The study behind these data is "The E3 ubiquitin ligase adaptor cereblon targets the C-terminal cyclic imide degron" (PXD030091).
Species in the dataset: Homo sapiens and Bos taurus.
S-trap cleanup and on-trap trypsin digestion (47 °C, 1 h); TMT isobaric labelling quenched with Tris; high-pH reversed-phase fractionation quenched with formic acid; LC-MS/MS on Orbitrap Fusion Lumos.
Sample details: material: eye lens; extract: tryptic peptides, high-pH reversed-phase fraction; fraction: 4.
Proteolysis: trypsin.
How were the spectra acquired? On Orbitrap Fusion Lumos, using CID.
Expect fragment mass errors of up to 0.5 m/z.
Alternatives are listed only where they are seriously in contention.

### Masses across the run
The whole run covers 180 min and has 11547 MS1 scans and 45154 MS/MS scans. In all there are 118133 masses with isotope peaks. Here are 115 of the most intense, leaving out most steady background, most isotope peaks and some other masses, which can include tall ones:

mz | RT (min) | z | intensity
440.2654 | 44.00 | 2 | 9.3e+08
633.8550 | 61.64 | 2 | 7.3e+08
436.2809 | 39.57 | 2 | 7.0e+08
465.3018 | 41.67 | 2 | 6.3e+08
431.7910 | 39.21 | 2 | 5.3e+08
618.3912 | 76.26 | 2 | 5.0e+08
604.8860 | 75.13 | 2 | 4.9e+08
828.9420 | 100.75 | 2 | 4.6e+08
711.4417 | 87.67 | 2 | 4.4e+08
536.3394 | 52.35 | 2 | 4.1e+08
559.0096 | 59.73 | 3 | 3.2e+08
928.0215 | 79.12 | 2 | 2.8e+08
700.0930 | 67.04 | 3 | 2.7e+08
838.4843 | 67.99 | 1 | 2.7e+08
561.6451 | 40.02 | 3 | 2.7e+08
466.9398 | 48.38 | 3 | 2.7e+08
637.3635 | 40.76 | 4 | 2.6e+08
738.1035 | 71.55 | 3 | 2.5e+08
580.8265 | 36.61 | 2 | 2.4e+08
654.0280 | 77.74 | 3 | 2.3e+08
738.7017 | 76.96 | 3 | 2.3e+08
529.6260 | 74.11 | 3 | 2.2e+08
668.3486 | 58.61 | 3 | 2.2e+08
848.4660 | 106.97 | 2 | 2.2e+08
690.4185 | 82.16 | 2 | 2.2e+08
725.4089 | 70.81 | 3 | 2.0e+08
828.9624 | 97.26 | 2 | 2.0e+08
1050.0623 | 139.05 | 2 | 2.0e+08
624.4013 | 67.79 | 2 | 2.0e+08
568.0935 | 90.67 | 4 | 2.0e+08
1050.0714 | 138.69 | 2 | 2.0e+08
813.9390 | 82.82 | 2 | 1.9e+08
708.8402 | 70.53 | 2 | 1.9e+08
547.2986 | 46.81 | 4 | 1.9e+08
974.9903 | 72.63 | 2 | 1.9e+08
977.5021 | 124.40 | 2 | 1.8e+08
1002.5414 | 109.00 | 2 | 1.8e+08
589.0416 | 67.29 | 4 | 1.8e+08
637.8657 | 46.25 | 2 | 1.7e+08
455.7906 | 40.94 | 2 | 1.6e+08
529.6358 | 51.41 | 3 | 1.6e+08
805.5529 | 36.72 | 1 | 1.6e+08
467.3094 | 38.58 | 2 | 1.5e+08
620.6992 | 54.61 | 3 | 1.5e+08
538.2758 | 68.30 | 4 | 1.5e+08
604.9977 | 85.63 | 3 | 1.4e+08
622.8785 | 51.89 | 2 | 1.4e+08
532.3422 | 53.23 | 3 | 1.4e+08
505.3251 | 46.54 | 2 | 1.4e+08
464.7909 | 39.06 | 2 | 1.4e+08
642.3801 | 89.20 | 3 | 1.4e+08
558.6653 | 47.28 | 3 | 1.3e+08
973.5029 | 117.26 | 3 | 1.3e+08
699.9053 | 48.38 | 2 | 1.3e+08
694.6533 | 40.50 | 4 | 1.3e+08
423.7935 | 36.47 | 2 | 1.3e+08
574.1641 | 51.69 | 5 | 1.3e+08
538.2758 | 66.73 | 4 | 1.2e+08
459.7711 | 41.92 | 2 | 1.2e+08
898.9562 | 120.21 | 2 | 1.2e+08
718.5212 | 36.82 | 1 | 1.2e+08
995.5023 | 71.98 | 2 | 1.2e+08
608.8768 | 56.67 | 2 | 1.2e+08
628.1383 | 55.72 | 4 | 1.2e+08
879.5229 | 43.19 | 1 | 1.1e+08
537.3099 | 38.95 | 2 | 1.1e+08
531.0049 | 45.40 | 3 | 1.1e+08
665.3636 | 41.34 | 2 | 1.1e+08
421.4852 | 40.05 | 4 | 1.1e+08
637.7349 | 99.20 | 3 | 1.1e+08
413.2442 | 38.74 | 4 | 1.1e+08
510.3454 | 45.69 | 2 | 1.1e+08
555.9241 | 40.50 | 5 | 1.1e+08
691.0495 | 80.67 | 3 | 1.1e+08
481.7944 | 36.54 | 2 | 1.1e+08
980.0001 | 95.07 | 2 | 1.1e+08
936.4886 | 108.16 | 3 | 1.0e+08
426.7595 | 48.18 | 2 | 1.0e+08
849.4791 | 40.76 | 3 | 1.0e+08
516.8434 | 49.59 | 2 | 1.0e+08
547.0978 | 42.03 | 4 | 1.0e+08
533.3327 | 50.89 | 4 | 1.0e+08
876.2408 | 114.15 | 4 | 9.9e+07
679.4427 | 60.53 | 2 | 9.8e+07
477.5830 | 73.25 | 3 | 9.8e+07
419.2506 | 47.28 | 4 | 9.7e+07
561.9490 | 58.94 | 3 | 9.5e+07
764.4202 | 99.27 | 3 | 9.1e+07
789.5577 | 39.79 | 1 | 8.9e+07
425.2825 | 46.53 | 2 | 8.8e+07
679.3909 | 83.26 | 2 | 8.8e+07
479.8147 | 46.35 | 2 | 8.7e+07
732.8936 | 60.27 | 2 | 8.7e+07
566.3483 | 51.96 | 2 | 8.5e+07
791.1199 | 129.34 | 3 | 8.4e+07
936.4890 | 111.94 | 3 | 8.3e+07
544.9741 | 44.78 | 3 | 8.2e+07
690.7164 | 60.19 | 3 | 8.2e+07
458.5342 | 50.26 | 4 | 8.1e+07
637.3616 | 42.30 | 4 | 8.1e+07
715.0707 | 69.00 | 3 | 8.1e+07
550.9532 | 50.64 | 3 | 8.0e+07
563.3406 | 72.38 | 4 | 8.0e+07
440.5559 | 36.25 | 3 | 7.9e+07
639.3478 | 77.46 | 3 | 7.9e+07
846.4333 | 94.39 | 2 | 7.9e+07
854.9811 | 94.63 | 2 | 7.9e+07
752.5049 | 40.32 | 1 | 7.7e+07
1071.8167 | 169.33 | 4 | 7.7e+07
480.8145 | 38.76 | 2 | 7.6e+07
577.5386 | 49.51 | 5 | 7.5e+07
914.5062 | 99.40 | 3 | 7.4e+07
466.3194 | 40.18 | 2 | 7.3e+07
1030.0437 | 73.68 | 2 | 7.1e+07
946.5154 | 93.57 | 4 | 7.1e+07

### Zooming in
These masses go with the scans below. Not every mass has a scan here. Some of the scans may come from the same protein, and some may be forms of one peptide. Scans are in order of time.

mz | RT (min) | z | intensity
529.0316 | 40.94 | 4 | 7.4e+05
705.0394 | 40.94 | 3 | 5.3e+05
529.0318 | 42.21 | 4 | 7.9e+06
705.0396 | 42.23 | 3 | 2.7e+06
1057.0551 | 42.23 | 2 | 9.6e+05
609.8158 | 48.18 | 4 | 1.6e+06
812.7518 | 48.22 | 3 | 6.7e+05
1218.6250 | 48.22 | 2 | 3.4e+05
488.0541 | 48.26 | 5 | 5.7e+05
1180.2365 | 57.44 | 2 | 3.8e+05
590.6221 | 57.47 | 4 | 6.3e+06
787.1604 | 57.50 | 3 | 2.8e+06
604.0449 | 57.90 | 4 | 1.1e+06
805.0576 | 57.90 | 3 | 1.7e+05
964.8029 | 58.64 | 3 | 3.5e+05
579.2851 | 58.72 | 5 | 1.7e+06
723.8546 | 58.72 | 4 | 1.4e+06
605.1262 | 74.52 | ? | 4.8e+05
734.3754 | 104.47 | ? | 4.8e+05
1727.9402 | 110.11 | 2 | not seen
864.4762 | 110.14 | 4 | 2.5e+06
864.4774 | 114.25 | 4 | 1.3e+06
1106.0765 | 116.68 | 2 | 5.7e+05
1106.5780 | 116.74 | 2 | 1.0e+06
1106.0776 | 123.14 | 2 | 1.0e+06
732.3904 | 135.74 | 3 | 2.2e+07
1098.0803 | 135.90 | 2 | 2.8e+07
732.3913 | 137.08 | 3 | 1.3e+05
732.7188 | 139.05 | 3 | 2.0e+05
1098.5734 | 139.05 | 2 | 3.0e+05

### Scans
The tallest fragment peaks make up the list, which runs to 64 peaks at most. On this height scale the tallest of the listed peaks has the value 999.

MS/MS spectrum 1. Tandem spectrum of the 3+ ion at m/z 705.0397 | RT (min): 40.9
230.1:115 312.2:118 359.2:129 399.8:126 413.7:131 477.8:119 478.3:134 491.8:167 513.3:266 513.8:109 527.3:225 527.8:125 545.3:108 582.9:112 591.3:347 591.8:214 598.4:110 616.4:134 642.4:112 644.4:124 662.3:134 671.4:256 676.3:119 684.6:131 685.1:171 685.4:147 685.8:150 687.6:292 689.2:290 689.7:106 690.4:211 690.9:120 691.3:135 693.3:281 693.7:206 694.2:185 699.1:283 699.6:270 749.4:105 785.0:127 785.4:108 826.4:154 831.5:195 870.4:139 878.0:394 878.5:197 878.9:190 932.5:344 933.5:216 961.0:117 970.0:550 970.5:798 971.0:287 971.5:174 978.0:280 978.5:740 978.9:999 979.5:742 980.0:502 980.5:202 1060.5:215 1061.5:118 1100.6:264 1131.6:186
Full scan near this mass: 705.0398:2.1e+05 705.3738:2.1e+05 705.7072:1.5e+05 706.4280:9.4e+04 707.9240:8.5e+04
Interpreted peaks: 359.2 = b(1) | 413.7 = b(5)(2+) | 513.3 = b(7)(2+) or y(4)-H2O | 527.3 = b(2)-H2O | 545.3 = b(2) | 644.4 = y(11)(2+) | 671.4 = b(10)(2+) or b(4)-H2O | 689.2 = b(4) | 785.0 = y(14)(2+) | 826.4 = b(5) | 878.0 = y(15)(2+) | 970.5 = b(15)(2+)
Candidate peptides:
1) [TMT6plex]-EWGSHAQTSQIQSIRR - 0.90

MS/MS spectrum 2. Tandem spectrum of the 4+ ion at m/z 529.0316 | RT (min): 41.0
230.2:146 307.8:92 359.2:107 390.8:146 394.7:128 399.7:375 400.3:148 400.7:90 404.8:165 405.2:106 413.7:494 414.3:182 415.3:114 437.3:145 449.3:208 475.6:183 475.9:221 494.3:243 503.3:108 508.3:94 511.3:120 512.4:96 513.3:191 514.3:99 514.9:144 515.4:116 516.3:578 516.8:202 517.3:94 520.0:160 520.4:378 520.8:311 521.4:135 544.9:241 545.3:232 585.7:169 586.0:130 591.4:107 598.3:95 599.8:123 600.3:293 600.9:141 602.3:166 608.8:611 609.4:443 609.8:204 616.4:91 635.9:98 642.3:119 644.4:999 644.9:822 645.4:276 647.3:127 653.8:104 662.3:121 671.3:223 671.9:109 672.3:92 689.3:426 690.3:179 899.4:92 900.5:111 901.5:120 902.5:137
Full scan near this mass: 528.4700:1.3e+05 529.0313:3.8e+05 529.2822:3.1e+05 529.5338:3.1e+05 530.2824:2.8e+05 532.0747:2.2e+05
Same neutral mass as scan 1, in a different charge state and at about the same time. The peaks in common include scan 1's b(1), b(2), b(4), b(5)(2+) and y(11)(2+).
Interpreted peaks: 359.2 = b(1) | 413.7 = b(5)(2+) | 449.3 = b(6)(2+) | 494.3 = y(8)(2+) | 513.3 = b(7)(2+) or y(4)-H2O | 544.9 = y(9)(2+) | 545.3 = b(2) | 602.3 = b(3) | 608.8 = y(10)(2+) | 644.4 = y(11)(2+) | 671.3 = b(10)(2+) or b(4)-H2O | 689.3 = b(4) | 690.3 = b(4)+i | 900.5 = y(7)
Candidate peptides:
1) [TMT6plex]-EWGSHAQTSQIQSIRR - 0.99

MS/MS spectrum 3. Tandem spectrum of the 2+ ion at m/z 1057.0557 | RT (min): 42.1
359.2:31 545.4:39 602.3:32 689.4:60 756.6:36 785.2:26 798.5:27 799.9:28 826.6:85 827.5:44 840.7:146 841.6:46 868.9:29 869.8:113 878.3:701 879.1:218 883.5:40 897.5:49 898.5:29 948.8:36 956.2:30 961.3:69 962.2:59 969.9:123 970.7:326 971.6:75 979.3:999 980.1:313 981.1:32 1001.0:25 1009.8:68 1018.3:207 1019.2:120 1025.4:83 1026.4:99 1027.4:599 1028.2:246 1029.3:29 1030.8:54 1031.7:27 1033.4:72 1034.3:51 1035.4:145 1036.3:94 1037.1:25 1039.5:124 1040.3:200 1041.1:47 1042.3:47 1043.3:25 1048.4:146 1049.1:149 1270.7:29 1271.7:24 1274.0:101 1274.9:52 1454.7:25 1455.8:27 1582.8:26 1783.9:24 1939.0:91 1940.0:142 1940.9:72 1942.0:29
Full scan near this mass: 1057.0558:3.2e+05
The same neutral mass as scan 1, at another charge. The peaks in common include scan 1's b(1), b(2), b(4), b(5) and y(15)(2+).
Interpreted peaks: 359.2 = b(1) | 545.4 = b(2) | 602.3 = b(3) | 689.4 = b(4) | 756.6 = y(13)(2+) | 798.5 = a(5) | 826.6 = b(5) | 827.5 = b(5)+i | 878.3 = y(15)(2+) | 883.5 = y(7)-NH3 | 897.5 = b(6) | 898.5 = b(6)+i | 969.9 = b(15)(2+) | 1025.4 = b(7) | 1270.7 = y(11)-NH3 | 1271.7 = y(11)-NH3+i | 1454.7 = b(11) | 1455.8 = b(11)+i | 1582.8 = b(12) | 1939.0 = b(15)
Candidate peptides:
1) [TMT6plex]-EWGSHAQTSQIQSIRR - 0.99

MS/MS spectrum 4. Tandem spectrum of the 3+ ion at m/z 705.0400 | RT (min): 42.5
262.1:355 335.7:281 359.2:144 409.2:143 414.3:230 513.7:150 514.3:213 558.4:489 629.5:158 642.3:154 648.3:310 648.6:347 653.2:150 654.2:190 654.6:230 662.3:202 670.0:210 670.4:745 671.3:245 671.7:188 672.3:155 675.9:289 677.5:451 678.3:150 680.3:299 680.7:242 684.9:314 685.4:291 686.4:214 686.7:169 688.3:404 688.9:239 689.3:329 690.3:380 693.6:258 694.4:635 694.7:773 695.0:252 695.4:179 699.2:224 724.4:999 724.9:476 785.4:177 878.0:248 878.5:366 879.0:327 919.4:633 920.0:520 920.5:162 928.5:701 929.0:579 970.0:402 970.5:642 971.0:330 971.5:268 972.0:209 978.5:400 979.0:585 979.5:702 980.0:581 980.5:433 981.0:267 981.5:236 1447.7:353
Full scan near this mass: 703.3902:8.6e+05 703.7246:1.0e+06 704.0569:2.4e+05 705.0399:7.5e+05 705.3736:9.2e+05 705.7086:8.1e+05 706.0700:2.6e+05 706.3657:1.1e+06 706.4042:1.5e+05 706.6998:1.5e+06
The same precursor as scan 1, but 2 min later. Recurring here: scan 1's b(1), b(15)(2+), y(14)(2+) and y(15)(2+).
Interpreted peaks: 359.2 = b(1) | 513.7 = b(7)(2+) | 514.3 = y(4)-NH3 | 642.3 = y(5)-NH3 | 662.3 = b(10)-H2O(2+) | 671.7 = b(10)(2+) | 699.2 = precursor-H2O(3+) | 785.4 = y(14)(2+) | 878.0 = y(15)(2+) | 970.5 = b(15)(2+)
Candidate peptides:
1) [TMT6plex]-EWGSHAQTSQIQSIRR - 0.90

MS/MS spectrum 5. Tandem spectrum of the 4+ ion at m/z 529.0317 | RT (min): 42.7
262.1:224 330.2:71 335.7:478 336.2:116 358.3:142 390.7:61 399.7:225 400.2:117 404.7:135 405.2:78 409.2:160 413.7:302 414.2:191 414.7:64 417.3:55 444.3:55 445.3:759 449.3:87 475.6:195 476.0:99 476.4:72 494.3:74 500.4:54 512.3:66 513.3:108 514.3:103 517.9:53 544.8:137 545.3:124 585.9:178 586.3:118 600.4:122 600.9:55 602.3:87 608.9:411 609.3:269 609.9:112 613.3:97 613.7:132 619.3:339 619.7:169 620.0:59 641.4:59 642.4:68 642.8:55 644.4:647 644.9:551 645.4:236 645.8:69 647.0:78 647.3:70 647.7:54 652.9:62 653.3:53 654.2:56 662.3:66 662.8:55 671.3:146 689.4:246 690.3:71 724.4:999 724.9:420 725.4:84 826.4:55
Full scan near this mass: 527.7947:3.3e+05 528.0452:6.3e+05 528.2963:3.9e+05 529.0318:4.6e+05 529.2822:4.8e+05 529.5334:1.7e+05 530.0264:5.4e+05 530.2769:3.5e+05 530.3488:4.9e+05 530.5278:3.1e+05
Same precursor as scan 2, but 2 min later. Recurring here: scan 2's b(3), b(4), b(5)(2+), b(6)(2+), y(8)(2+), y(9)(2+), y(10)(2+) and y(11)(2+).
Interpreted peaks: 413.7 = b(5)(2+) | 444.3 = y(3) | 449.3 = b(6)(2+) | 494.3 = y(8)(2+) | 513.3 = b(7)(2+) or y(4)-H2O | 544.8 = y(9)(2+) | 545.3 = b(2) | 585.9 = y(15)(3+) | 602.3 = b(3) | 608.9 = y(10)(2+) | 642.4 = y(5)-NH3 | 644.4 = y(11)(2+) | 671.3 = b(10)(2+) or b(4)-H2O | 689.4 = b(4) | 690.3 = b(4)+i | 826.4 = b(5)
Candidate peptides:
1) [TMT6plex]-EWGSHAQTSQIQSIRR - 0.99

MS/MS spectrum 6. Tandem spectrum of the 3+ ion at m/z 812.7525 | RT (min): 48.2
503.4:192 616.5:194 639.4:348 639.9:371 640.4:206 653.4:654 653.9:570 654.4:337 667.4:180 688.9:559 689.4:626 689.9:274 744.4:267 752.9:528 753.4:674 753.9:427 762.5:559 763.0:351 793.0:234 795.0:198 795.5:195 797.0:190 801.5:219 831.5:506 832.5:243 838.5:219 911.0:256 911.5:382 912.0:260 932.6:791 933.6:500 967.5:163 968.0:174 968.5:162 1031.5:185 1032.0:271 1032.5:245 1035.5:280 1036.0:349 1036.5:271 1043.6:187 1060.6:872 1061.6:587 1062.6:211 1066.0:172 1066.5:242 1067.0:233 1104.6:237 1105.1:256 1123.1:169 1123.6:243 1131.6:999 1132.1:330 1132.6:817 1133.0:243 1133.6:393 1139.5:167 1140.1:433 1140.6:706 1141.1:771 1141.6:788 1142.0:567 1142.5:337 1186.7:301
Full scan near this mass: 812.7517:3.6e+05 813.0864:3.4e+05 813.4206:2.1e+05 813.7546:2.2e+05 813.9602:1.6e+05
Interpreted peaks: 503.4 = y(4) | 616.5 = y(5) | 653.4 = b(8)(2+) | 688.9 = b(9)(2+) | 744.4 = y(6) | 752.9 = b(10)(2+) | 831.5 = y(7) | 832.5 = y(7)+i | 838.5 = b(4) | 911.0 = b(13)(2+) | 932.6 = y(8) | 933.6 = y(8)+i | 967.5 = b(14)(2+) | 1032.0 = b(15)(2+) | 1035.5 = y(17)(2+) | 1060.6 = y(9) | 1061.6 = y(9)+i | 1132.1 = b(17)(2+)
Candidate peptides:
1) [TMT6plex]-HWREWGSHAQTSQIQSIR - 0.99

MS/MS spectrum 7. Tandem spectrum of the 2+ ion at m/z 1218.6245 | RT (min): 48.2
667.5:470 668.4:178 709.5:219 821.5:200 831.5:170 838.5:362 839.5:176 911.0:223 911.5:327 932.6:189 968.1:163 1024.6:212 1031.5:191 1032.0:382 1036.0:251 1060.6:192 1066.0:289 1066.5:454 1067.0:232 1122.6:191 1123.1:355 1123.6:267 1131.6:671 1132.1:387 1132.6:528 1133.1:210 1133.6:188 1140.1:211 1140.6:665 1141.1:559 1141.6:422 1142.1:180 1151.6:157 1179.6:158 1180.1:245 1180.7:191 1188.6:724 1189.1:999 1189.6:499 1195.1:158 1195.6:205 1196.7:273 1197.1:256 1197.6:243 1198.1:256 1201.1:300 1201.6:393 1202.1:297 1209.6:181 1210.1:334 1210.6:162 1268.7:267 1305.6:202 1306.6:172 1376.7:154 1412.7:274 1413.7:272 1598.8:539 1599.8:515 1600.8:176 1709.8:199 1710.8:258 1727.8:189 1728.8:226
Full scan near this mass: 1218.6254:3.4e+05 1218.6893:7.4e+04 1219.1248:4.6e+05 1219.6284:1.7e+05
The same neutral mass as scan 6, in a different charge state and at about the same time. Shared peaks include that scan's b(4), b(13)(2+), b(15)(2+), y(7), y(8) and y(9).
Interpreted peaks: 709.5 = b(3) | 821.5 = b(4)-NH3 | 831.5 = y(7) | 838.5 = b(4) | 839.5 = b(4)+i | 911.0 = b(13)(2+) | 932.6 = y(8) | 1024.6 = b(5) | 1031.5 = b(15)(2+) | 1060.6 = y(9) | 1131.6 = y(10) | 1140.6 = a(7) | 1151.6 = b(7)-NH3 | 1210.1 = precursor-H2O(2+) | 1268.7 = y(11) | 1305.6 = b(8) | 1306.6 = b(8)+i | 1376.7 = b(9) | 1412.7 = y(13) | 1413.7 = y(13)+i | 1598.8 = y(14) | 1599.8 = y(14)+i | 1709.8 = y(15)-H2O | 1710.8 = y(15)-NH3 | 1727.8 = y(15) | 1728.8 = y(15)+i
Candidate peptides:
1) [TMT6plex]-HWREWGSHAQTSQIQSIR - 0.99

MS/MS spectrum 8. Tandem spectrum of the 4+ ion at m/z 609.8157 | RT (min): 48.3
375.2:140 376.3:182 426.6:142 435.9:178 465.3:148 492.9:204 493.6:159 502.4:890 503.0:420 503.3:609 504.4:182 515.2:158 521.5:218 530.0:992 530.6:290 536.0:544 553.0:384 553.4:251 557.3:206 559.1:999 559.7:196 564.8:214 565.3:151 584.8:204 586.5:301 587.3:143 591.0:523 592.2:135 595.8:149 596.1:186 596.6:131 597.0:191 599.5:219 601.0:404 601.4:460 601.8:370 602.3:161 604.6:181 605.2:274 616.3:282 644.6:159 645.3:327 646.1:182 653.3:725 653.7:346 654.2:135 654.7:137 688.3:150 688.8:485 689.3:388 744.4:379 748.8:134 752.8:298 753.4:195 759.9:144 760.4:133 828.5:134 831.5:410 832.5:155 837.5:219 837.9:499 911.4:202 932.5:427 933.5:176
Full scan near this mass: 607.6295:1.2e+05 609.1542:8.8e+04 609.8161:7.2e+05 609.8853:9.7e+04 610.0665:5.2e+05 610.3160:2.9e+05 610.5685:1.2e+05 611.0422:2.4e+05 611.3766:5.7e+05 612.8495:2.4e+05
Same neutral mass as scan 6, at another charge and at about the same time. Recurring here: scan 6's b(8)(2+), b(9)(2+), b(10)(2+), y(4), y(5), y(6), y(7) and y(8).
Interpreted peaks: 375.2 = y(3) | 502.4 = b(10)(3+) | 503.3 = y(4) | 504.4 = y(4)+i | 584.8 = b(7)(2+) | 616.3 = y(5) | 653.3 = b(8)(2+) | 688.8 = b(9)(2+) | 744.4 = y(6) | 752.8 = b(10)(2+) | 831.5 = y(7) | 832.5 = y(7)+i | 932.5 = y(8) | 933.5 = y(8)+i
Candidate peptides:
1) [TMT6plex]-HWREWGSHAQTSQIQSIR - 0.99

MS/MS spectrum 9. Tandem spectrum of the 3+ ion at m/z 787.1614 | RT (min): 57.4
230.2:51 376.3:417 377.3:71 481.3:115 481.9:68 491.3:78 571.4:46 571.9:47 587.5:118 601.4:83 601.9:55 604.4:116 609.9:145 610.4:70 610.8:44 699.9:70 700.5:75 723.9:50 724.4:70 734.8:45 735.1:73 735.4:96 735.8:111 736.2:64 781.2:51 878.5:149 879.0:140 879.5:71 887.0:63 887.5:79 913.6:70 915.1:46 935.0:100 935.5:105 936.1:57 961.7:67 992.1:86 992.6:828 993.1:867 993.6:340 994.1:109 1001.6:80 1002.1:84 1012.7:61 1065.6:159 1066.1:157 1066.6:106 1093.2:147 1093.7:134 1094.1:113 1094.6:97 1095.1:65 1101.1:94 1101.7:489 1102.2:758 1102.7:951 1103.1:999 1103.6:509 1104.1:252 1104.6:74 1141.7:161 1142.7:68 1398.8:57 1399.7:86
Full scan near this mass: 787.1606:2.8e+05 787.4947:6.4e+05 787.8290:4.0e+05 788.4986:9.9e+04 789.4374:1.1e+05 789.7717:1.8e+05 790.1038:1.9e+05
Interpreted peaks: 376.3 = y(1) | 377.3 = y(1)+i | 481.3 = y(4)(2+) | 491.3 = y(2) | 571.4 = b(6)(2+) | 587.5 = b(1) | 604.4 = y(3) | 609.9 = y(6)(2+) | 699.9 = b(8)(2+) | 700.5 = b(2) | 723.9 = y(8)(2+) | 781.2 = precursor-H2O(3+) | 879.0 = b(9)(2+) | 887.0 = y(11)(2+) | 913.6 = b(4) | 935.5 = b(10)(2+) | 961.7 = y(4) | 993.1 = b(11)(2+) | 1012.7 = b(5) | 1141.7 = b(6) | 1142.7 = b(6)+i | 1398.8 = b(8)
Candidate peptides:
1) [TMT6plex]-K[TMT6plex]LNVVEQEK[TMT6plex]IDK[TMT6plex] - 0.99

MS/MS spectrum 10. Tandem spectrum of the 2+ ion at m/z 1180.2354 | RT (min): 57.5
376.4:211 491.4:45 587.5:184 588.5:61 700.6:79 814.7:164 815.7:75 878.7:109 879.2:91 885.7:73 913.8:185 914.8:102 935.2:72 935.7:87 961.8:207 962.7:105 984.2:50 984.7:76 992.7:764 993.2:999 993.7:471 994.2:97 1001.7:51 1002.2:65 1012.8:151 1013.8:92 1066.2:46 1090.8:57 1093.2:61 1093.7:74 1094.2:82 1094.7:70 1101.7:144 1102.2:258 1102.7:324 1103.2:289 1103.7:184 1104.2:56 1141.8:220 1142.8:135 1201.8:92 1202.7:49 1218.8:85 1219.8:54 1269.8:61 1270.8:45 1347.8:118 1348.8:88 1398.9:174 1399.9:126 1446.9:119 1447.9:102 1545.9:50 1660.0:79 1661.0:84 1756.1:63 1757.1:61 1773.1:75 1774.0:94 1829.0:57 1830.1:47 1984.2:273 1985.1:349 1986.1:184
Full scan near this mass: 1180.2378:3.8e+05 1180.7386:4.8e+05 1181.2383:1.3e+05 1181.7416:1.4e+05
The same neutral mass as scan 9, at another charge and at about the same time. The peaks in common include that scan's b(5), b(6), b(8), b(10)(2+), b(11)(2+), y(1), y(2) and y(4).
Interpreted peaks: 376.4 = y(1) | 491.4 = y(2) | 587.5 = b(1) | 588.5 = b(1)+i | 700.6 = b(2) | 814.7 = b(3) | 815.7 = b(3)+i | 885.7 = a(4) | 913.8 = b(4) | 914.8 = b(4)+i | 935.2 = b(10)(2+) | 961.8 = y(4) | 962.7 = y(4)+i | 984.7 = a(5) | 992.7 = b(11)(2+) | 1012.8 = b(5) | 1013.8 = b(5)+i | 1090.8 = y(5) | 1141.8 = b(6) | 1142.8 = b(6)+i | 1201.8 = y(6)-NH3 | 1202.7 = y(6)-NH3+i | 1218.8 = y(6) | 1219.8 = y(6)+i | 1269.8 = b(7) | 1270.8 = b(7)+i | 1347.8 = y(7) | 1348.8 = y(7)+i | 1398.9 = b(8) | 1399.9 = b(8)+i | 1446.9 = y(8) | 1447.9 = y(8)+i | 1545.9 = y(9) | 1660.0 = y(10) | 1661.0 = y(10)+i | 1773.1 = y(11) | 1774.0 = y(11)+i | 1984.2 = b(11) | 1985.1 = b(11)+i
Candidate peptides:
1) [TMT6plex]-K[TMT6plex]LNVVEQEK[TMT6plex]IDK[TMT6plex] - 0.99

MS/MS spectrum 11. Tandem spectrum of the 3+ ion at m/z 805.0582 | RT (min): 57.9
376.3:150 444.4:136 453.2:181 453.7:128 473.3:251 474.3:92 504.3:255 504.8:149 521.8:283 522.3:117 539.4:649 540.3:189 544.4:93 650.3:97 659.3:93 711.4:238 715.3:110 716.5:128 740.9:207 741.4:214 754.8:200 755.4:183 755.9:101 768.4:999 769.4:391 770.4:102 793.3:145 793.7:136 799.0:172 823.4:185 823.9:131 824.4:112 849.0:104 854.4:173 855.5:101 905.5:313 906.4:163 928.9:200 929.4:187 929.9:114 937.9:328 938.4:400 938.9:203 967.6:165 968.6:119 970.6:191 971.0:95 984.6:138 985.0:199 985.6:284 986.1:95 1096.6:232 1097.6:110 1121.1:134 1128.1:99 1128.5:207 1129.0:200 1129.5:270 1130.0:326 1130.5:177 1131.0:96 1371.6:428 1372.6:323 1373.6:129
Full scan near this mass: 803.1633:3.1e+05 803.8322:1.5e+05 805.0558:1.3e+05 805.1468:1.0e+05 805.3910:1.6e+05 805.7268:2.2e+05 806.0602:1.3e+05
Interpreted peaks: 376.3 = y(1) | 453.2 = y(6)(2+) | 521.8 = y(7)(2+) | 539.4 = y(2) | 540.3 = y(2)+i | 659.3 = y(9)(2+) | 711.4 = y(4) | 741.4 = b(4) | 754.8 = b(10)(2+) | 768.4 = y(5) | 769.4 = y(5)+i | 799.0 = precursor-H2O(3+) | 823.4 = b(11)(2+) | 854.4 = b(5) | 855.5 = b(5)+i | 905.5 = y(6) | 906.4 = y(6)+i | 928.9 = b(14)-H2O(2+) | 938.4 = b(14)(2+) | 967.6 = b(6) | 968.6 = b(6)+i | 1096.6 = b(7) | 1097.6 = b(7)+i | 1371.6 = b(9) | 1372.6 = b(9)+i
Candidate peptides:
1) [TMT6plex]-GYQYILEC[Carbamidomethyl]DHHGGDYK[TMT6plex] - 0.99

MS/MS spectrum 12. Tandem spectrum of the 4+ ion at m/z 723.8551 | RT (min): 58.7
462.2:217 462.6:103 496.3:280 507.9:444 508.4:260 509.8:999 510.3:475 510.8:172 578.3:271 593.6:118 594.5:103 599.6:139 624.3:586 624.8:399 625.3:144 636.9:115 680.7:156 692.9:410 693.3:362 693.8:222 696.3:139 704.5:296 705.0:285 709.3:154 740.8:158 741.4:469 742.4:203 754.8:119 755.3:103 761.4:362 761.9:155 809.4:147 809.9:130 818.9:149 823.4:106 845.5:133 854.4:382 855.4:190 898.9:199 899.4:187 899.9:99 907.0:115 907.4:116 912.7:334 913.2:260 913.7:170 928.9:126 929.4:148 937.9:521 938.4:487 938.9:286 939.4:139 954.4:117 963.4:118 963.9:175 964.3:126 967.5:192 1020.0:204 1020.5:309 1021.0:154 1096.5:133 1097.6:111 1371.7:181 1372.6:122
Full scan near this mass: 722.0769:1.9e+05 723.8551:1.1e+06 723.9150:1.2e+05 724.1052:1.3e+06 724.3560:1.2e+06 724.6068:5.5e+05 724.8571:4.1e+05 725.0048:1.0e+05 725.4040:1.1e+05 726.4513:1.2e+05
Relative to scan 11, this peptide measures about 479.24 Da heavier. Recurring here: that scan's b(4), b(5), b(6), b(7), b(9), b(10)(2+), b(11)(2+) and b(14)(2+). Shifted by that mass, divided by the ion's charge: scan 11's y(6)(2+) to 692.9 (y(9)(2+) here), y(7)(2+) to 761.4 (y(10)(2+) here), y(9)(2+) to 898.9 (y(12)(2+) here).
Interpreted peaks: 507.9 = y(10)(3+) | 509.8 = y(5)(2+) | 578.3 = b(3) | 624.3 = y(8)(2+) | 692.9 = y(9)(2+) | 741.4 = b(4) | 742.4 = b(4)+i | 754.8 = b(10)(2+) | 761.4 = y(10)(2+) | 818.9 = y(11)(2+) | 823.4 = b(11)(2+) | 854.4 = b(5) | 898.9 = y(12)(2+) | 907.0 = b(18)(3+) | 937.9 = b(14)(2+) | 963.9 = y(13)(2+) | 967.5 = b(6) | 1020.5 = y(14)(2+) | 1096.5 = b(7) | 1097.6 = b(7)+i | 1371.7 = b(9) | 1372.6 = b(9)+i
Candidate peptides:
1) [TMT6plex]-GYQYILEC[Carbamidomethyl]DHHGGDYK[TMT6plex]HWR - 0.99

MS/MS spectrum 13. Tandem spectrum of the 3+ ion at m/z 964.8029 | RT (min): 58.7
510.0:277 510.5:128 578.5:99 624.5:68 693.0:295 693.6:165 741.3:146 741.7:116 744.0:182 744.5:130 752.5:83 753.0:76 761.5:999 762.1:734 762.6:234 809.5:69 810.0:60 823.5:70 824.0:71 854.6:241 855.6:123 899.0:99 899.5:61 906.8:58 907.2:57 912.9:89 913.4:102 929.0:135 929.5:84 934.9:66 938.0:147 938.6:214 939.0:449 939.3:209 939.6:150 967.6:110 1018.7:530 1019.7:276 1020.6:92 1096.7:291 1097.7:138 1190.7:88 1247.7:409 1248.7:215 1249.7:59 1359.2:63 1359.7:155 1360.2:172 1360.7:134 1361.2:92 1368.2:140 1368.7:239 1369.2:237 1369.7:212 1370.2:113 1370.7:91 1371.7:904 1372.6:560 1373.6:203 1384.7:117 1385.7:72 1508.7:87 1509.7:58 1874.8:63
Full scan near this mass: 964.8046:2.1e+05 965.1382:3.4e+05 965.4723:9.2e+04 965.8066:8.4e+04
The same neutral mass as scan 12, at another charge and at about the same time. Shared peaks include scan 12's b(11)(2+), b(14)(2+), b(18)(3+), y(5)(2+), y(8)(2+), y(9)(2+), y(10)(2+) and y(12)(2+).
Interpreted peaks: 510.0 = y(5)(2+) | 578.5 = b(3) | 624.5 = y(8)(2+) | 693.0 = y(9)(2+) | 752.5 = y(10)-H2O(2+) | 761.5 = y(10)(2+) | 810.0 = y(11)-H2O(2+) | 823.5 = b(11)(2+) | 854.6 = b(5) | 855.6 = y(4) | 899.0 = y(12)(2+) | 906.8 = b(18)(3+) | 929.0 = b(14)-H2O(2+) | 938.0 = b(14)(2+) | 967.6 = b(6) | 1018.7 = y(5) | 1096.7 = b(7) | 1097.7 = b(7)+i | 1190.7 = y(7) | 1247.7 = y(8) | 1248.7 = y(8)+i | 1359.7 = b(18)(2+) | 1371.7 = b(9) | 1372.6 = b(9)+i | 1384.7 = y(9) | 1385.7 = y(9)+i | 1508.7 = b(10) | 1509.7 = b(10)+i | 1874.8 = b(14)
Candidate peptides:
1) [TMT6plex]-GYQYILEC[Carbamidomethyl]DHHGGDYK[TMT6plex]HWR - 0.99

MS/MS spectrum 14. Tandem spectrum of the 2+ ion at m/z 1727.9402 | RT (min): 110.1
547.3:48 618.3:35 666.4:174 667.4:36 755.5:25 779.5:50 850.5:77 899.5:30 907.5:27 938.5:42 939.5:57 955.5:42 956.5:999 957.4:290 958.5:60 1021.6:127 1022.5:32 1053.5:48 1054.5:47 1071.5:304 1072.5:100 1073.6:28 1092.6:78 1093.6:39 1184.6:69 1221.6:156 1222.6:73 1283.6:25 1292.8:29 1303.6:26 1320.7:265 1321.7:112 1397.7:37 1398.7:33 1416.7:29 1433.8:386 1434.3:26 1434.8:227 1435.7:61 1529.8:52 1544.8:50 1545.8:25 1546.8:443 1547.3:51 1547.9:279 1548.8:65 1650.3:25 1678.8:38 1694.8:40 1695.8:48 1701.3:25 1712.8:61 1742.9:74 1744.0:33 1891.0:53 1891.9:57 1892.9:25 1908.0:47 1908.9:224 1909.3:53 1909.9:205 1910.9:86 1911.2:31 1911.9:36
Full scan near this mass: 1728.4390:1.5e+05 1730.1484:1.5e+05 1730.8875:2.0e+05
Interpreted peaks: 547.3 = y(3) | 618.3 = y(4) | 666.4 = b(4) | 667.4 = b(4)+i | 755.5 = y(5) | 779.5 = b(5) | 850.5 = b(6) | 899.5 = y(7) | 907.5 = b(7) | 938.5 = y(8)-H2O | 939.5 = y(8)-NH3 | 956.5 = y(8) | 957.4 = y(8)+i | 1021.6 = b(8) | 1022.5 = b(8)+i | 1053.5 = y(9)-H2O | 1071.5 = y(9) | 1072.5 = y(9)+i | 1092.6 = b(9) | 1093.6 = b(9)+i | 1184.6 = y(10) | 1221.6 = b(10) | 1222.6 = b(10)+i | 1283.6 = y(11) | 1292.8 = a(11) | 1303.6 = b(11)-NH3 | 1320.7 = b(11) | 1321.7 = b(11)+i | 1397.7 = y(12) | 1398.7 = y(12)+i | 1416.7 = b(12)-NH3 | 1433.8 = b(12) | 1529.8 = b(13)-NH3 | 1544.8 = y(13) | 1545.8 = y(13)+i | 1546.8 = b(13) | 1694.8 = y(15)-H2O | 1695.8 = y(15)-NH3 | 1712.8 = y(15) | 1742.9 = b(15) | 1744.0 = b(15)+i | 1891.0 = y(17)-H2O | 1908.9 = y(17)
Candidate peptides:
1) [TMT6plex]-HIADLAGNAEVILPVPAFNVIN[Deamidated]GGSHAGNK[TMT6plex] - 0.98

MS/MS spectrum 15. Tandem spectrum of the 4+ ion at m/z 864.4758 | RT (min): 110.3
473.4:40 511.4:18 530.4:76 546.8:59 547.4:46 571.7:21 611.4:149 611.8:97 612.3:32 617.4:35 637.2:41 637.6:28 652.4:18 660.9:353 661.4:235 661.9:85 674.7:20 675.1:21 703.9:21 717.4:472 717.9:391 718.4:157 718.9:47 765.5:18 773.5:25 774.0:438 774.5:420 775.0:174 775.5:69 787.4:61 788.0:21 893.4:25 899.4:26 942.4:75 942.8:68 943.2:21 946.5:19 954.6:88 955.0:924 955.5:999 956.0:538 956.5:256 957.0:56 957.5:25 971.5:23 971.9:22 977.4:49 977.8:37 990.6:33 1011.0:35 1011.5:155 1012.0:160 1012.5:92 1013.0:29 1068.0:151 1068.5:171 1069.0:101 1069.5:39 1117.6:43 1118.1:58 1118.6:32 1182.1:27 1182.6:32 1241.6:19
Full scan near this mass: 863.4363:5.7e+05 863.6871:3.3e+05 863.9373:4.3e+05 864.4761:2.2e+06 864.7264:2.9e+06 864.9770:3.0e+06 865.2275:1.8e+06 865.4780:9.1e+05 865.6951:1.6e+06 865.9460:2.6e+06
Interpreted peaks: 547.4 = y(3) | 611.4 = b(10)(2+) | 660.9 = b(11)(2+) | 717.4 = b(12)(2+) | 774.0 = b(13)(2+) | 899.4 = y(7) | 955.5 = y(17)(2+) | 1012.0 = y(18)(2+) | 1068.5 = y(19)(2+) | 1117.6 = y(20)(2+) | 1182.1 = y(21)(2+)
Candidate peptides:
1) [TMT6plex]-HIADLAGNAEVILPVPAFNVIN[Deamidated]GGSHAGNK[TMT6plex] - 0.75
2) [TMT6plex]-HIADLAGNAEVILPVPAFN[Deamidated]VINGGSHAGNK[TMT6plex] - 0.10
The fragments leave the site open.

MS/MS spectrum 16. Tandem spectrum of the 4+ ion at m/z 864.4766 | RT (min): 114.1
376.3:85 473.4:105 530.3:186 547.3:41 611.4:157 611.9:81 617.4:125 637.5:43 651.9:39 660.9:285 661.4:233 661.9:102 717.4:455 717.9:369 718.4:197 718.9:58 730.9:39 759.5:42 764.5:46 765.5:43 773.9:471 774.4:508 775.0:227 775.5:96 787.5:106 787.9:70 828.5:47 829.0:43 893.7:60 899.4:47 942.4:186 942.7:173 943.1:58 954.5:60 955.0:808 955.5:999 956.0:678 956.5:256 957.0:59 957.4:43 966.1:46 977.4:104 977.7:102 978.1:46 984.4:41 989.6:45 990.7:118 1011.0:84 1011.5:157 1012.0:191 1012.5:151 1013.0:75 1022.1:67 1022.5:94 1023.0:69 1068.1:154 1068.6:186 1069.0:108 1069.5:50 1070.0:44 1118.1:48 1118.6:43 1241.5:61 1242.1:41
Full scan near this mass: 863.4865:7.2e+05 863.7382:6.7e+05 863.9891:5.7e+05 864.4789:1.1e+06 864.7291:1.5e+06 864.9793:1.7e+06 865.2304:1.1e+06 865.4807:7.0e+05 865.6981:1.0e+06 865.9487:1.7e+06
Interpreted peaks: 376.3 = y(1) | 473.4 = y(2)-NH3 | 530.3 = y(3)-NH3 | 547.3 = y(3) | 611.4 = b(10)(2+) | 660.9 = b(11)(2+) | 717.4 = b(12)(2+) | 774.4 = b(13)(2+) | 899.4 = y(7) | 955.5 = y(17)(2+) | 1012.0 = y(18)(2+) | 1068.6 = y(19)(2+)
Candidate peptides:
1) [TMT6plex]-HIADLAGNAEVILPVPAFNVIN[Deamidated]GGSHAGNK[TMT6plex] - 0.75
2) [TMT6plex]-HIADLAGNAEVILPVPAFN[Deamidated]VINGGSHAGNK[TMT6plex] - 0.15
The fragments leave the site open.

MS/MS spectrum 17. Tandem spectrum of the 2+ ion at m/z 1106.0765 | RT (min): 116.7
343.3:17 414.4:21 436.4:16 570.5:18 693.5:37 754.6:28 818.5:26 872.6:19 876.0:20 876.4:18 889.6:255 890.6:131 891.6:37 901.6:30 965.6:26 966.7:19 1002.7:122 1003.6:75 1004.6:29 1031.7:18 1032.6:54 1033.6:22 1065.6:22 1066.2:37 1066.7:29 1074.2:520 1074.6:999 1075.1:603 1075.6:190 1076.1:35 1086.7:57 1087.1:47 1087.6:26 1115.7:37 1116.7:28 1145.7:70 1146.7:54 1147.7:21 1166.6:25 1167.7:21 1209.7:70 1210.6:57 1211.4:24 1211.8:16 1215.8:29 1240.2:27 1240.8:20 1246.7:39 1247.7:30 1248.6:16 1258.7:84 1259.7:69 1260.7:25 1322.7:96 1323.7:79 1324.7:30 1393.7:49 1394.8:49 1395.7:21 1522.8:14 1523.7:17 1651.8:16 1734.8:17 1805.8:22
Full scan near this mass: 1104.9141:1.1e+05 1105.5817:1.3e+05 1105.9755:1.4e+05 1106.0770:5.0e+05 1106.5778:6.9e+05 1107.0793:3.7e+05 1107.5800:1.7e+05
Interpreted peaks: 343.3 = b(1) | 414.4 = b(2) | 693.5 = y(6) | 818.5 = b(5) | 889.6 = y(8) | 890.6 = y(8)+i | 965.6 = b(6) | 966.7 = b(6)+i | 1002.7 = y(9) | 1003.6 = y(9)+i | 1115.7 = y(10) | 1116.7 = y(10)+i | 1209.7 = b(8) | 1210.6 = b(8)+i | 1246.7 = y(11) | 1247.7 = y(11)+i | 1322.7 = b(9) | 1323.7 = b(9)+i | 1393.7 = y(12) | 1394.8 = y(12)+i
Candidate peptides:
1) [TMT6plex]-LAM[Oxidation]QEFMILPVGAENFR - 0.99

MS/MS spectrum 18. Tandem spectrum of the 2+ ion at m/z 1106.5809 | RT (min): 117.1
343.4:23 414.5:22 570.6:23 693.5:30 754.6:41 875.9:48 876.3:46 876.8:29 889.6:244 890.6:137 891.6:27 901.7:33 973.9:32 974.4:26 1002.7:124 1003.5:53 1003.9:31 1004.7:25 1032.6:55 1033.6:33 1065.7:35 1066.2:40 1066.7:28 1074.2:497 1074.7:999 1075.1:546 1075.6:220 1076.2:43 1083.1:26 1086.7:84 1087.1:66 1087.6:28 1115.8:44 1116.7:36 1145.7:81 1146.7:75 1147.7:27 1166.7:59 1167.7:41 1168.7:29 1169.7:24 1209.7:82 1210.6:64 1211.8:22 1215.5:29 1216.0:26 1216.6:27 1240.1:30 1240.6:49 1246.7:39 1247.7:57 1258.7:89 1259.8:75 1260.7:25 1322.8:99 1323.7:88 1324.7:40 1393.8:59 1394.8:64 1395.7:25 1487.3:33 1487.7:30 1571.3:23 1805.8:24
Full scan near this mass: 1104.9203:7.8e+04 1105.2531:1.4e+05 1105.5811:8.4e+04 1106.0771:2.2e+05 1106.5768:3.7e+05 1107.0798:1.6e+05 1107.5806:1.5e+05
Interpreted peaks: 343.4 = b(1) | 414.5 = b(2) | 693.5 = y(6) | 889.6 = y(8) | 890.6 = y(8)+i | 1002.7 = y(9) | 1003.5 = y(9)+i | 1115.8 = y(10) | 1116.7 = y(10)+i | 1209.7 = b(8) | 1210.6 = b(8)+i | 1246.7 = y(11) | 1322.8 = b(9) | 1323.7 = b(9)+i | 1393.8 = y(12) | 1394.8 = y(12)+i
Candidate peptides:
1) [TMT6plex]-LAM[Oxidation]QEFMILPVGAENFR selected as M+1 - 0.80

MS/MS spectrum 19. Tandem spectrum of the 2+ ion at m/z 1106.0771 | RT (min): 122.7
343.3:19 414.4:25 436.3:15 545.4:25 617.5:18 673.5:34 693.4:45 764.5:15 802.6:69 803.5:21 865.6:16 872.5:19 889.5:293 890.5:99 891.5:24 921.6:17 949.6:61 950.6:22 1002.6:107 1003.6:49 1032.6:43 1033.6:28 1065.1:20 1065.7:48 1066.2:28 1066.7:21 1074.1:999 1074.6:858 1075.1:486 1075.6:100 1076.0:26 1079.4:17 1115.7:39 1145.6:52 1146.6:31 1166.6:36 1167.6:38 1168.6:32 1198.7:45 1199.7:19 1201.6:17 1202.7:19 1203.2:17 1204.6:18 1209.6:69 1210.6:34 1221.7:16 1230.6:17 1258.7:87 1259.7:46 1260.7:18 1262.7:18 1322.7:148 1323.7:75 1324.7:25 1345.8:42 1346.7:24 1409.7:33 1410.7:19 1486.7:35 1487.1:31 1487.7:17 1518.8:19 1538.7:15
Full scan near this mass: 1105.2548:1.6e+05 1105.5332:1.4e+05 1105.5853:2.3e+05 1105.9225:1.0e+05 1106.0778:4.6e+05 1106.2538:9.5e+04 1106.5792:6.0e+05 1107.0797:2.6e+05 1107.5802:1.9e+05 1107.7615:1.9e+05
The same precursor as scan 17, but 6 min later. A modification may sit on another residue here, which would move the fragments between the two sites. Shared peaks include scan 17's b(1), b(2), b(8), b(9), y(6), y(8), y(9) and y(10).
Interpreted peaks: 343.3 = b(1) | 414.4 = b(2) | 436.3 = y(3) | 545.4 = b(3) | 673.5 = b(4) | 693.4 = y(6) | 802.6 = b(5) | 803.5 = b(5)+i | 889.5 = y(8) | 890.5 = y(8)+i | 949.6 = b(6) | 950.6 = b(6)+i | 1002.6 = y(9) | 1003.6 = y(9)+i | 1115.7 = y(10) | 1209.6 = b(8) | 1210.6 = b(8)+i | 1322.7 = b(9) | 1323.7 = b(9)+i | 1409.7 = y(12) | 1410.7 = y(12)+i
Candidate peptides:
1) [TMT6plex]-LAMQEFM[Oxidation]ILPVGAENFR - 0.99

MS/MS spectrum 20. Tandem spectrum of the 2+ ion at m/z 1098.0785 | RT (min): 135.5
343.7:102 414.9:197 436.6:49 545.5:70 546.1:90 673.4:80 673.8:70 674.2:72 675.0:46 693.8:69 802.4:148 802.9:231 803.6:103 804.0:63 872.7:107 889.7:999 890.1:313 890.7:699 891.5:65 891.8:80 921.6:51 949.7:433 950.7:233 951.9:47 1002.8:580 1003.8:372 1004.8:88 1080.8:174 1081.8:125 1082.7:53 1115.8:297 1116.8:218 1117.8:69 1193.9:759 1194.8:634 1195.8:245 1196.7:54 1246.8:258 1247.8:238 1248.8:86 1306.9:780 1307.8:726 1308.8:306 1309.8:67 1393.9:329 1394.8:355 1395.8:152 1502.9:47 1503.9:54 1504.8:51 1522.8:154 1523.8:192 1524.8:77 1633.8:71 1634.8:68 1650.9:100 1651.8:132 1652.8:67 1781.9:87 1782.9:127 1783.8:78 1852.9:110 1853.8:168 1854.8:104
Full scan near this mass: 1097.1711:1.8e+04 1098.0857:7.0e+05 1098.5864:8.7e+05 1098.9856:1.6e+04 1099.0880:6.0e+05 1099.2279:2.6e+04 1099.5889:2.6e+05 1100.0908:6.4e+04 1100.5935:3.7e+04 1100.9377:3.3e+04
Against scan 17, the neutral mass is about 16.00 Da lighter. The peaks in common include that scan's y(8), y(9), y(10), y(11) and y(12). Shifted by that mass: that scan's b(6) to 949.7, b(8) to 1193.9, b(9) to 1306.9.
Interpreted peaks: 545.5 = b(3) | 872.7 = y(8)-NH3 | 889.7 = y(8) | 921.6 = a(6) | 949.7 = b(6) | 950.7 = b(6)+i | 1002.8 = y(9) | 1003.8 = y(9)+i | 1080.8 = b(7) | 1081.8 = b(7)+i | 1115.8 = y(10) | 1116.8 = y(10)+i | 1193.9 = b(8) | 1194.8 = b(8)+i | 1246.8 = y(11) | 1247.8 = y(11)+i | 1306.9 = b(9) | 1307.8 = b(9)+i | 1393.9 = y(12) | 1394.8 = y(12)+i | 1502.9 = b(11) | 1503.9 = b(11)+i | 1522.8 = y(13) | 1650.9 = y(14) | 1781.9 = y(15)
Candidate peptides:
1) [TMT6plex]-LAMQEFMILPVGAENFR - 0.99

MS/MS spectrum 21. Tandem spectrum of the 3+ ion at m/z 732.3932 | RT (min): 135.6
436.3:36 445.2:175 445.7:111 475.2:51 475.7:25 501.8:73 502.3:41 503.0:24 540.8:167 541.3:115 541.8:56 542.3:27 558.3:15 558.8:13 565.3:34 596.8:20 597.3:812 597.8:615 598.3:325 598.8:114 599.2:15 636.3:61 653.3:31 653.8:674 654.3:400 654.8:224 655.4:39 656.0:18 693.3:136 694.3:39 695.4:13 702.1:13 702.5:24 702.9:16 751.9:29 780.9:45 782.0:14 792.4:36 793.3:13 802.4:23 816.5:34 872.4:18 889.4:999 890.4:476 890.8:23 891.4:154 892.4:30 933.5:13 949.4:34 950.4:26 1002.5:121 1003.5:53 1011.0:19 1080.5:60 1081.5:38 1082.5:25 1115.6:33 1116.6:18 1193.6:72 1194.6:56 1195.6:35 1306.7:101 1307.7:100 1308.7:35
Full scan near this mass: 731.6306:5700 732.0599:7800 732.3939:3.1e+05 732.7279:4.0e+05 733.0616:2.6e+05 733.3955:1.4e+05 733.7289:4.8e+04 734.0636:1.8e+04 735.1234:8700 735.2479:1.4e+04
Same neutral mass as scan 20, at another charge and at about the same time. The peaks in common include scan 20's b(6), b(7), b(8), b(9), y(8), y(9) and y(10).
Interpreted peaks: 445.2 = y(8)(2+) | 501.8 = y(9)(2+) | 540.8 = b(7)(2+) | 565.3 = y(4) | 597.3 = b(8)(2+) | 636.3 = y(5) | 653.8 = b(9)(2+) | 693.3 = y(6) | 694.3 = y(6)+i | 702.5 = b(10)(2+) | 751.9 = b(11)(2+) | 792.4 = y(7) | 793.3 = y(7)+i | 802.4 = b(5) | 889.4 = y(8) | 890.4 = y(8)+i | 949.4 = b(6) | 1002.5 = y(9) | 1003.5 = y(9)+i | 1080.5 = b(7) | 1081.5 = b(7)+i | 1115.6 = y(10) | 1116.6 = y(10)+i | 1193.6 = b(8) | 1194.6 = b(8)+i | 1306.7 = b(9) | 1307.7 = b(9)+i
Candidate peptides:
1) [TMT6plex]-LAMQEFMILPVGAENFR - 0.90

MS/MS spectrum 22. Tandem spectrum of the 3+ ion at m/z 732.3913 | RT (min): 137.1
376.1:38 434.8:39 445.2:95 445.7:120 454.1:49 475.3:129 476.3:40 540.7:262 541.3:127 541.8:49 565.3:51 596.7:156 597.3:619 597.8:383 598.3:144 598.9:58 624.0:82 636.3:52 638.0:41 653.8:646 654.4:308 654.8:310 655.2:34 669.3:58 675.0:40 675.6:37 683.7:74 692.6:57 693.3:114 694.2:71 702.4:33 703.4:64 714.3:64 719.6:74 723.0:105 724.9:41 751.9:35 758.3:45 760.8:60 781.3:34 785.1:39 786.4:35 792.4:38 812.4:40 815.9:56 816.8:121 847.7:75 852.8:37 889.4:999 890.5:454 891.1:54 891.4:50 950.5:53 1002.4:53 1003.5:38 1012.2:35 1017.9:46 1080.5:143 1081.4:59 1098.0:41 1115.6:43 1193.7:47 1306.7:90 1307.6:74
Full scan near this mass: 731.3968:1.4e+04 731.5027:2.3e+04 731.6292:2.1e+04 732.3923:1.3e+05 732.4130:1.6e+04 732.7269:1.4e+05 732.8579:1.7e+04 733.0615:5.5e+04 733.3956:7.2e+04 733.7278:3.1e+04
The same precursor as scan 21, but 2 min later. The peaks in common include scan 21's b(11)(2+), y(4), y(5), y(6), y(7), y(8), y(8)(2+) and y(10).
Interpreted peaks: 445.7 = y(8)(2+) | 475.3 = b(6)(2+) | 540.7 = b(7)(2+) | 565.3 = y(4) | 597.3 = b(8)(2+) | 624.0 = y(11)(2+) | 636.3 = y(5) | 653.8 = b(9)(2+) | 693.3 = y(6) | 702.4 = b(10)(2+) | 751.9 = b(11)(2+) | 792.4 = y(7) | 816.8 = y(14)-H2O(2+) | 889.4 = y(8) | 890.5 = y(8)+i | 1080.5 = b(7) | 1081.4 = b(7)+i | 1115.6 = y(10) | 1193.7 = b(8) | 1306.7 = b(9) | 1307.6 = b(9)+i
Candidate peptides:
1) [TMT6plex]-LAMQEFMILPVGAENFR - 0.99

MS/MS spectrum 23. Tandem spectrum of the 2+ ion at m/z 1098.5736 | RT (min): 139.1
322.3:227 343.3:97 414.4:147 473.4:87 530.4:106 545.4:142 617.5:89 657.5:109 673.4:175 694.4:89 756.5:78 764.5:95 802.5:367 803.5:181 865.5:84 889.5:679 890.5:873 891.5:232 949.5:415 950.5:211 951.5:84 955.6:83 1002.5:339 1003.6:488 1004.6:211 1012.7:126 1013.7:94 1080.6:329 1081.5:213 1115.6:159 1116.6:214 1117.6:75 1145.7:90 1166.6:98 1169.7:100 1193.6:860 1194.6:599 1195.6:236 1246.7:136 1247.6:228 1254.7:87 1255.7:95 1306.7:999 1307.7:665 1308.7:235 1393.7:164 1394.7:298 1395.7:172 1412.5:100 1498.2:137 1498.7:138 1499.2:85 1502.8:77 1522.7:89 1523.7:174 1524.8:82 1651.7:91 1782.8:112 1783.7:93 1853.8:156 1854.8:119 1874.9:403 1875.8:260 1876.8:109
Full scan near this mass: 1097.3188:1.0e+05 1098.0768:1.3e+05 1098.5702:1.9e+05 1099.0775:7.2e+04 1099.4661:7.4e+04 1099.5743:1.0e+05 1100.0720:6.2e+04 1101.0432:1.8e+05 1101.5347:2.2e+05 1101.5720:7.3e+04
Compared with scan 21, this peptide measures about 0.97 Da heavier. Shared peaks include scan 21's b(5), b(6), b(7), b(8) and b(9).
Interpreted peaks: 322.3 = y(2) | 343.3 = b(1) | 414.4 = b(2) | 545.4 = b(3) | 673.4 = b(4) | 694.4 = y(6) | 802.5 = b(5) | 803.5 = b(5)+i | 890.5 = y(8) | 891.5 = y(8)+i | 949.5 = b(6) | 950.5 = b(6)+i | 1003.6 = y(9) | 1004.6 = y(9)+i | 1080.6 = b(7) | 1081.5 = b(7)+i | 1116.6 = y(10) | 1117.6 = y(10)+i | 1193.6 = b(8) | 1194.6 = b(8)+i | 1247.6 = y(11) | 1306.7 = b(9) | 1307.7 = b(9)+i | 1394.7 = y(12) | 1395.7 = y(12)+i | 1502.8 = b(11) | 1523.7 = y(13) | 1524.8 = y(13)+i | 1651.7 = y(14) | 1782.8 = y(15) | 1783.7 = y(15)+i | 1853.8 = y(16) | 1854.8 = y(16)+i | 1874.9 = b(15) | 1875.8 = b(15)+i
Candidate peptides:
1) [TMT6plex]-LAMQEFMILPVGAEN[Deamidated]FR - 0.99

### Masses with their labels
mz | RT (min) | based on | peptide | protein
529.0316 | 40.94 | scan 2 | [TMT6plex]-EWGSHAQTSQIQSIRR | CRYBA1
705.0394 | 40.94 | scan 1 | [TMT6plex]-EWGSHAQTSQIQSIRR | CRYBA1
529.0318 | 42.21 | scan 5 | [TMT6plex]-EWGSHAQTSQIQSIRR | CRYBA1
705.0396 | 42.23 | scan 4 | [TMT6plex]-EWGSHAQTSQIQSIRR | CRYBA1
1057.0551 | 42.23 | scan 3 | [TMT6plex]-EWGSHAQTSQIQSIRR | CRYBA1
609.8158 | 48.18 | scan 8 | [TMT6plex]-HWREWGSHAQTSQIQSIR | CRYBA1
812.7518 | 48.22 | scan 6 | [TMT6plex]-HWREWGSHAQTSQIQSIR | CRYBA1
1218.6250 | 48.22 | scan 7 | [TMT6plex]-HWREWGSHAQTSQIQSIR | CRYBA1
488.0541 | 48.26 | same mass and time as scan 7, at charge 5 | [TMT6plex]-HWREWGSHAQTSQIQSIR | CRYBA1
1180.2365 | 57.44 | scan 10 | [TMT6plex]-K[TMT6plex]LNVVEQEK[TMT6plex]IDK[TMT6plex] | ENO1
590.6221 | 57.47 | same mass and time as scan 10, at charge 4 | [TMT6plex]-K[TMT6plex]LNVVEQEK[TMT6plex]IDK[TMT6plex] | ENO1
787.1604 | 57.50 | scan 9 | [TMT6plex]-K[TMT6plex]LNVVEQEK[TMT6plex]IDK[TMT6plex] | ENO1
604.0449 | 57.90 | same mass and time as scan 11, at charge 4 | [TMT6plex]-GYQYILEC[Carbamidomethyl]DHHGGDYK[TMT6plex] | CRYBA1
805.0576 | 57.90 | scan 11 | [TMT6plex]-GYQYILEC[Carbamidomethyl]DHHGGDYK[TMT6plex] | CRYBA1
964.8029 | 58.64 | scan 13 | [TMT6plex]-GYQYILEC[Carbamidomethyl]DHHGGDYK[TMT6plex]HWR | CRYBA1
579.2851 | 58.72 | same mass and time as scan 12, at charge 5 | [TMT6plex]-GYQYILEC[Carbamidomethyl]DHHGGDYK[TMT6plex]HWR | CRYBA1
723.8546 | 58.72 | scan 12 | [TMT6plex]-GYQYILEC[Carbamidomethyl]DHHGGDYK[TMT6plex]HWR | CRYBA1
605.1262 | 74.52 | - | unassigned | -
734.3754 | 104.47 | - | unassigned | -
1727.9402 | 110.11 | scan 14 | [TMT6plex]-HIADLAGNAEVILPVPAFNVIN[Deamidated]GGSHAGNK[TMT6plex] | ENO1
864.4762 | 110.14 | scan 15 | [TMT6plex]-HIADLAGNAEVILPVPAFNVIN[Deamidated]GGSHAGNK[TMT6plex] (site uncertain) | ENO1
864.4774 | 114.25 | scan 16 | [TMT6plex]-HIADLAGNAEVILPVPAFNVIN[Deamidated]GGSHAGNK[TMT6plex] (site uncertain) | ENO1
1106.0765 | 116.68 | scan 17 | [TMT6plex]-LAM[Oxidation]QEFMILPVGAENFR | ENO1
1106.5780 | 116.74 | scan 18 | [TMT6plex]-LAM[Oxidation]QEFMILPVGAENFR selected as M+1 (uncertain) | ENO1, if the peptide is right
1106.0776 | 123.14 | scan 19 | [TMT6plex]-LAMQEFM[Oxidation]ILPVGAENFR | ENO1
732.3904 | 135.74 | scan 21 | [TMT6plex]-LAMQEFMILPVGAENFR | ENO1
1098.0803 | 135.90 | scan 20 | [TMT6plex]-LAMQEFMILPVGAENFR | ENO1
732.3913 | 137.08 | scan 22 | [TMT6plex]-LAMQEFMILPVGAENFR | ENO1
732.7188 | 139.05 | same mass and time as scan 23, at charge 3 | [TMT6plex]-LAMQEFMILPVGAEN[Deamidated]FR | ENO1
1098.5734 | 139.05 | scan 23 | [TMT6plex]-LAMQEFMILPVGAEN[Deamidated]FR | ENO1

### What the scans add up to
- Scans 1, 2, 3, 4, 5, 6, 7, 8, 11, 12 and 13: 4 peptides of Beta-crystallin A3 (CRYBA1, P11843). These scans cover residues 178-212 of its 215 residues.
- Scans 9, 10, 14, 15, 16, 17, 19, 20, 21, 22 and 23: 3 peptides of Alpha-enolase (ENO1, Q9XSJ4). These scans cover residues 81-92 and 133-179 of its 434 residues. Scan 18 may belong here too.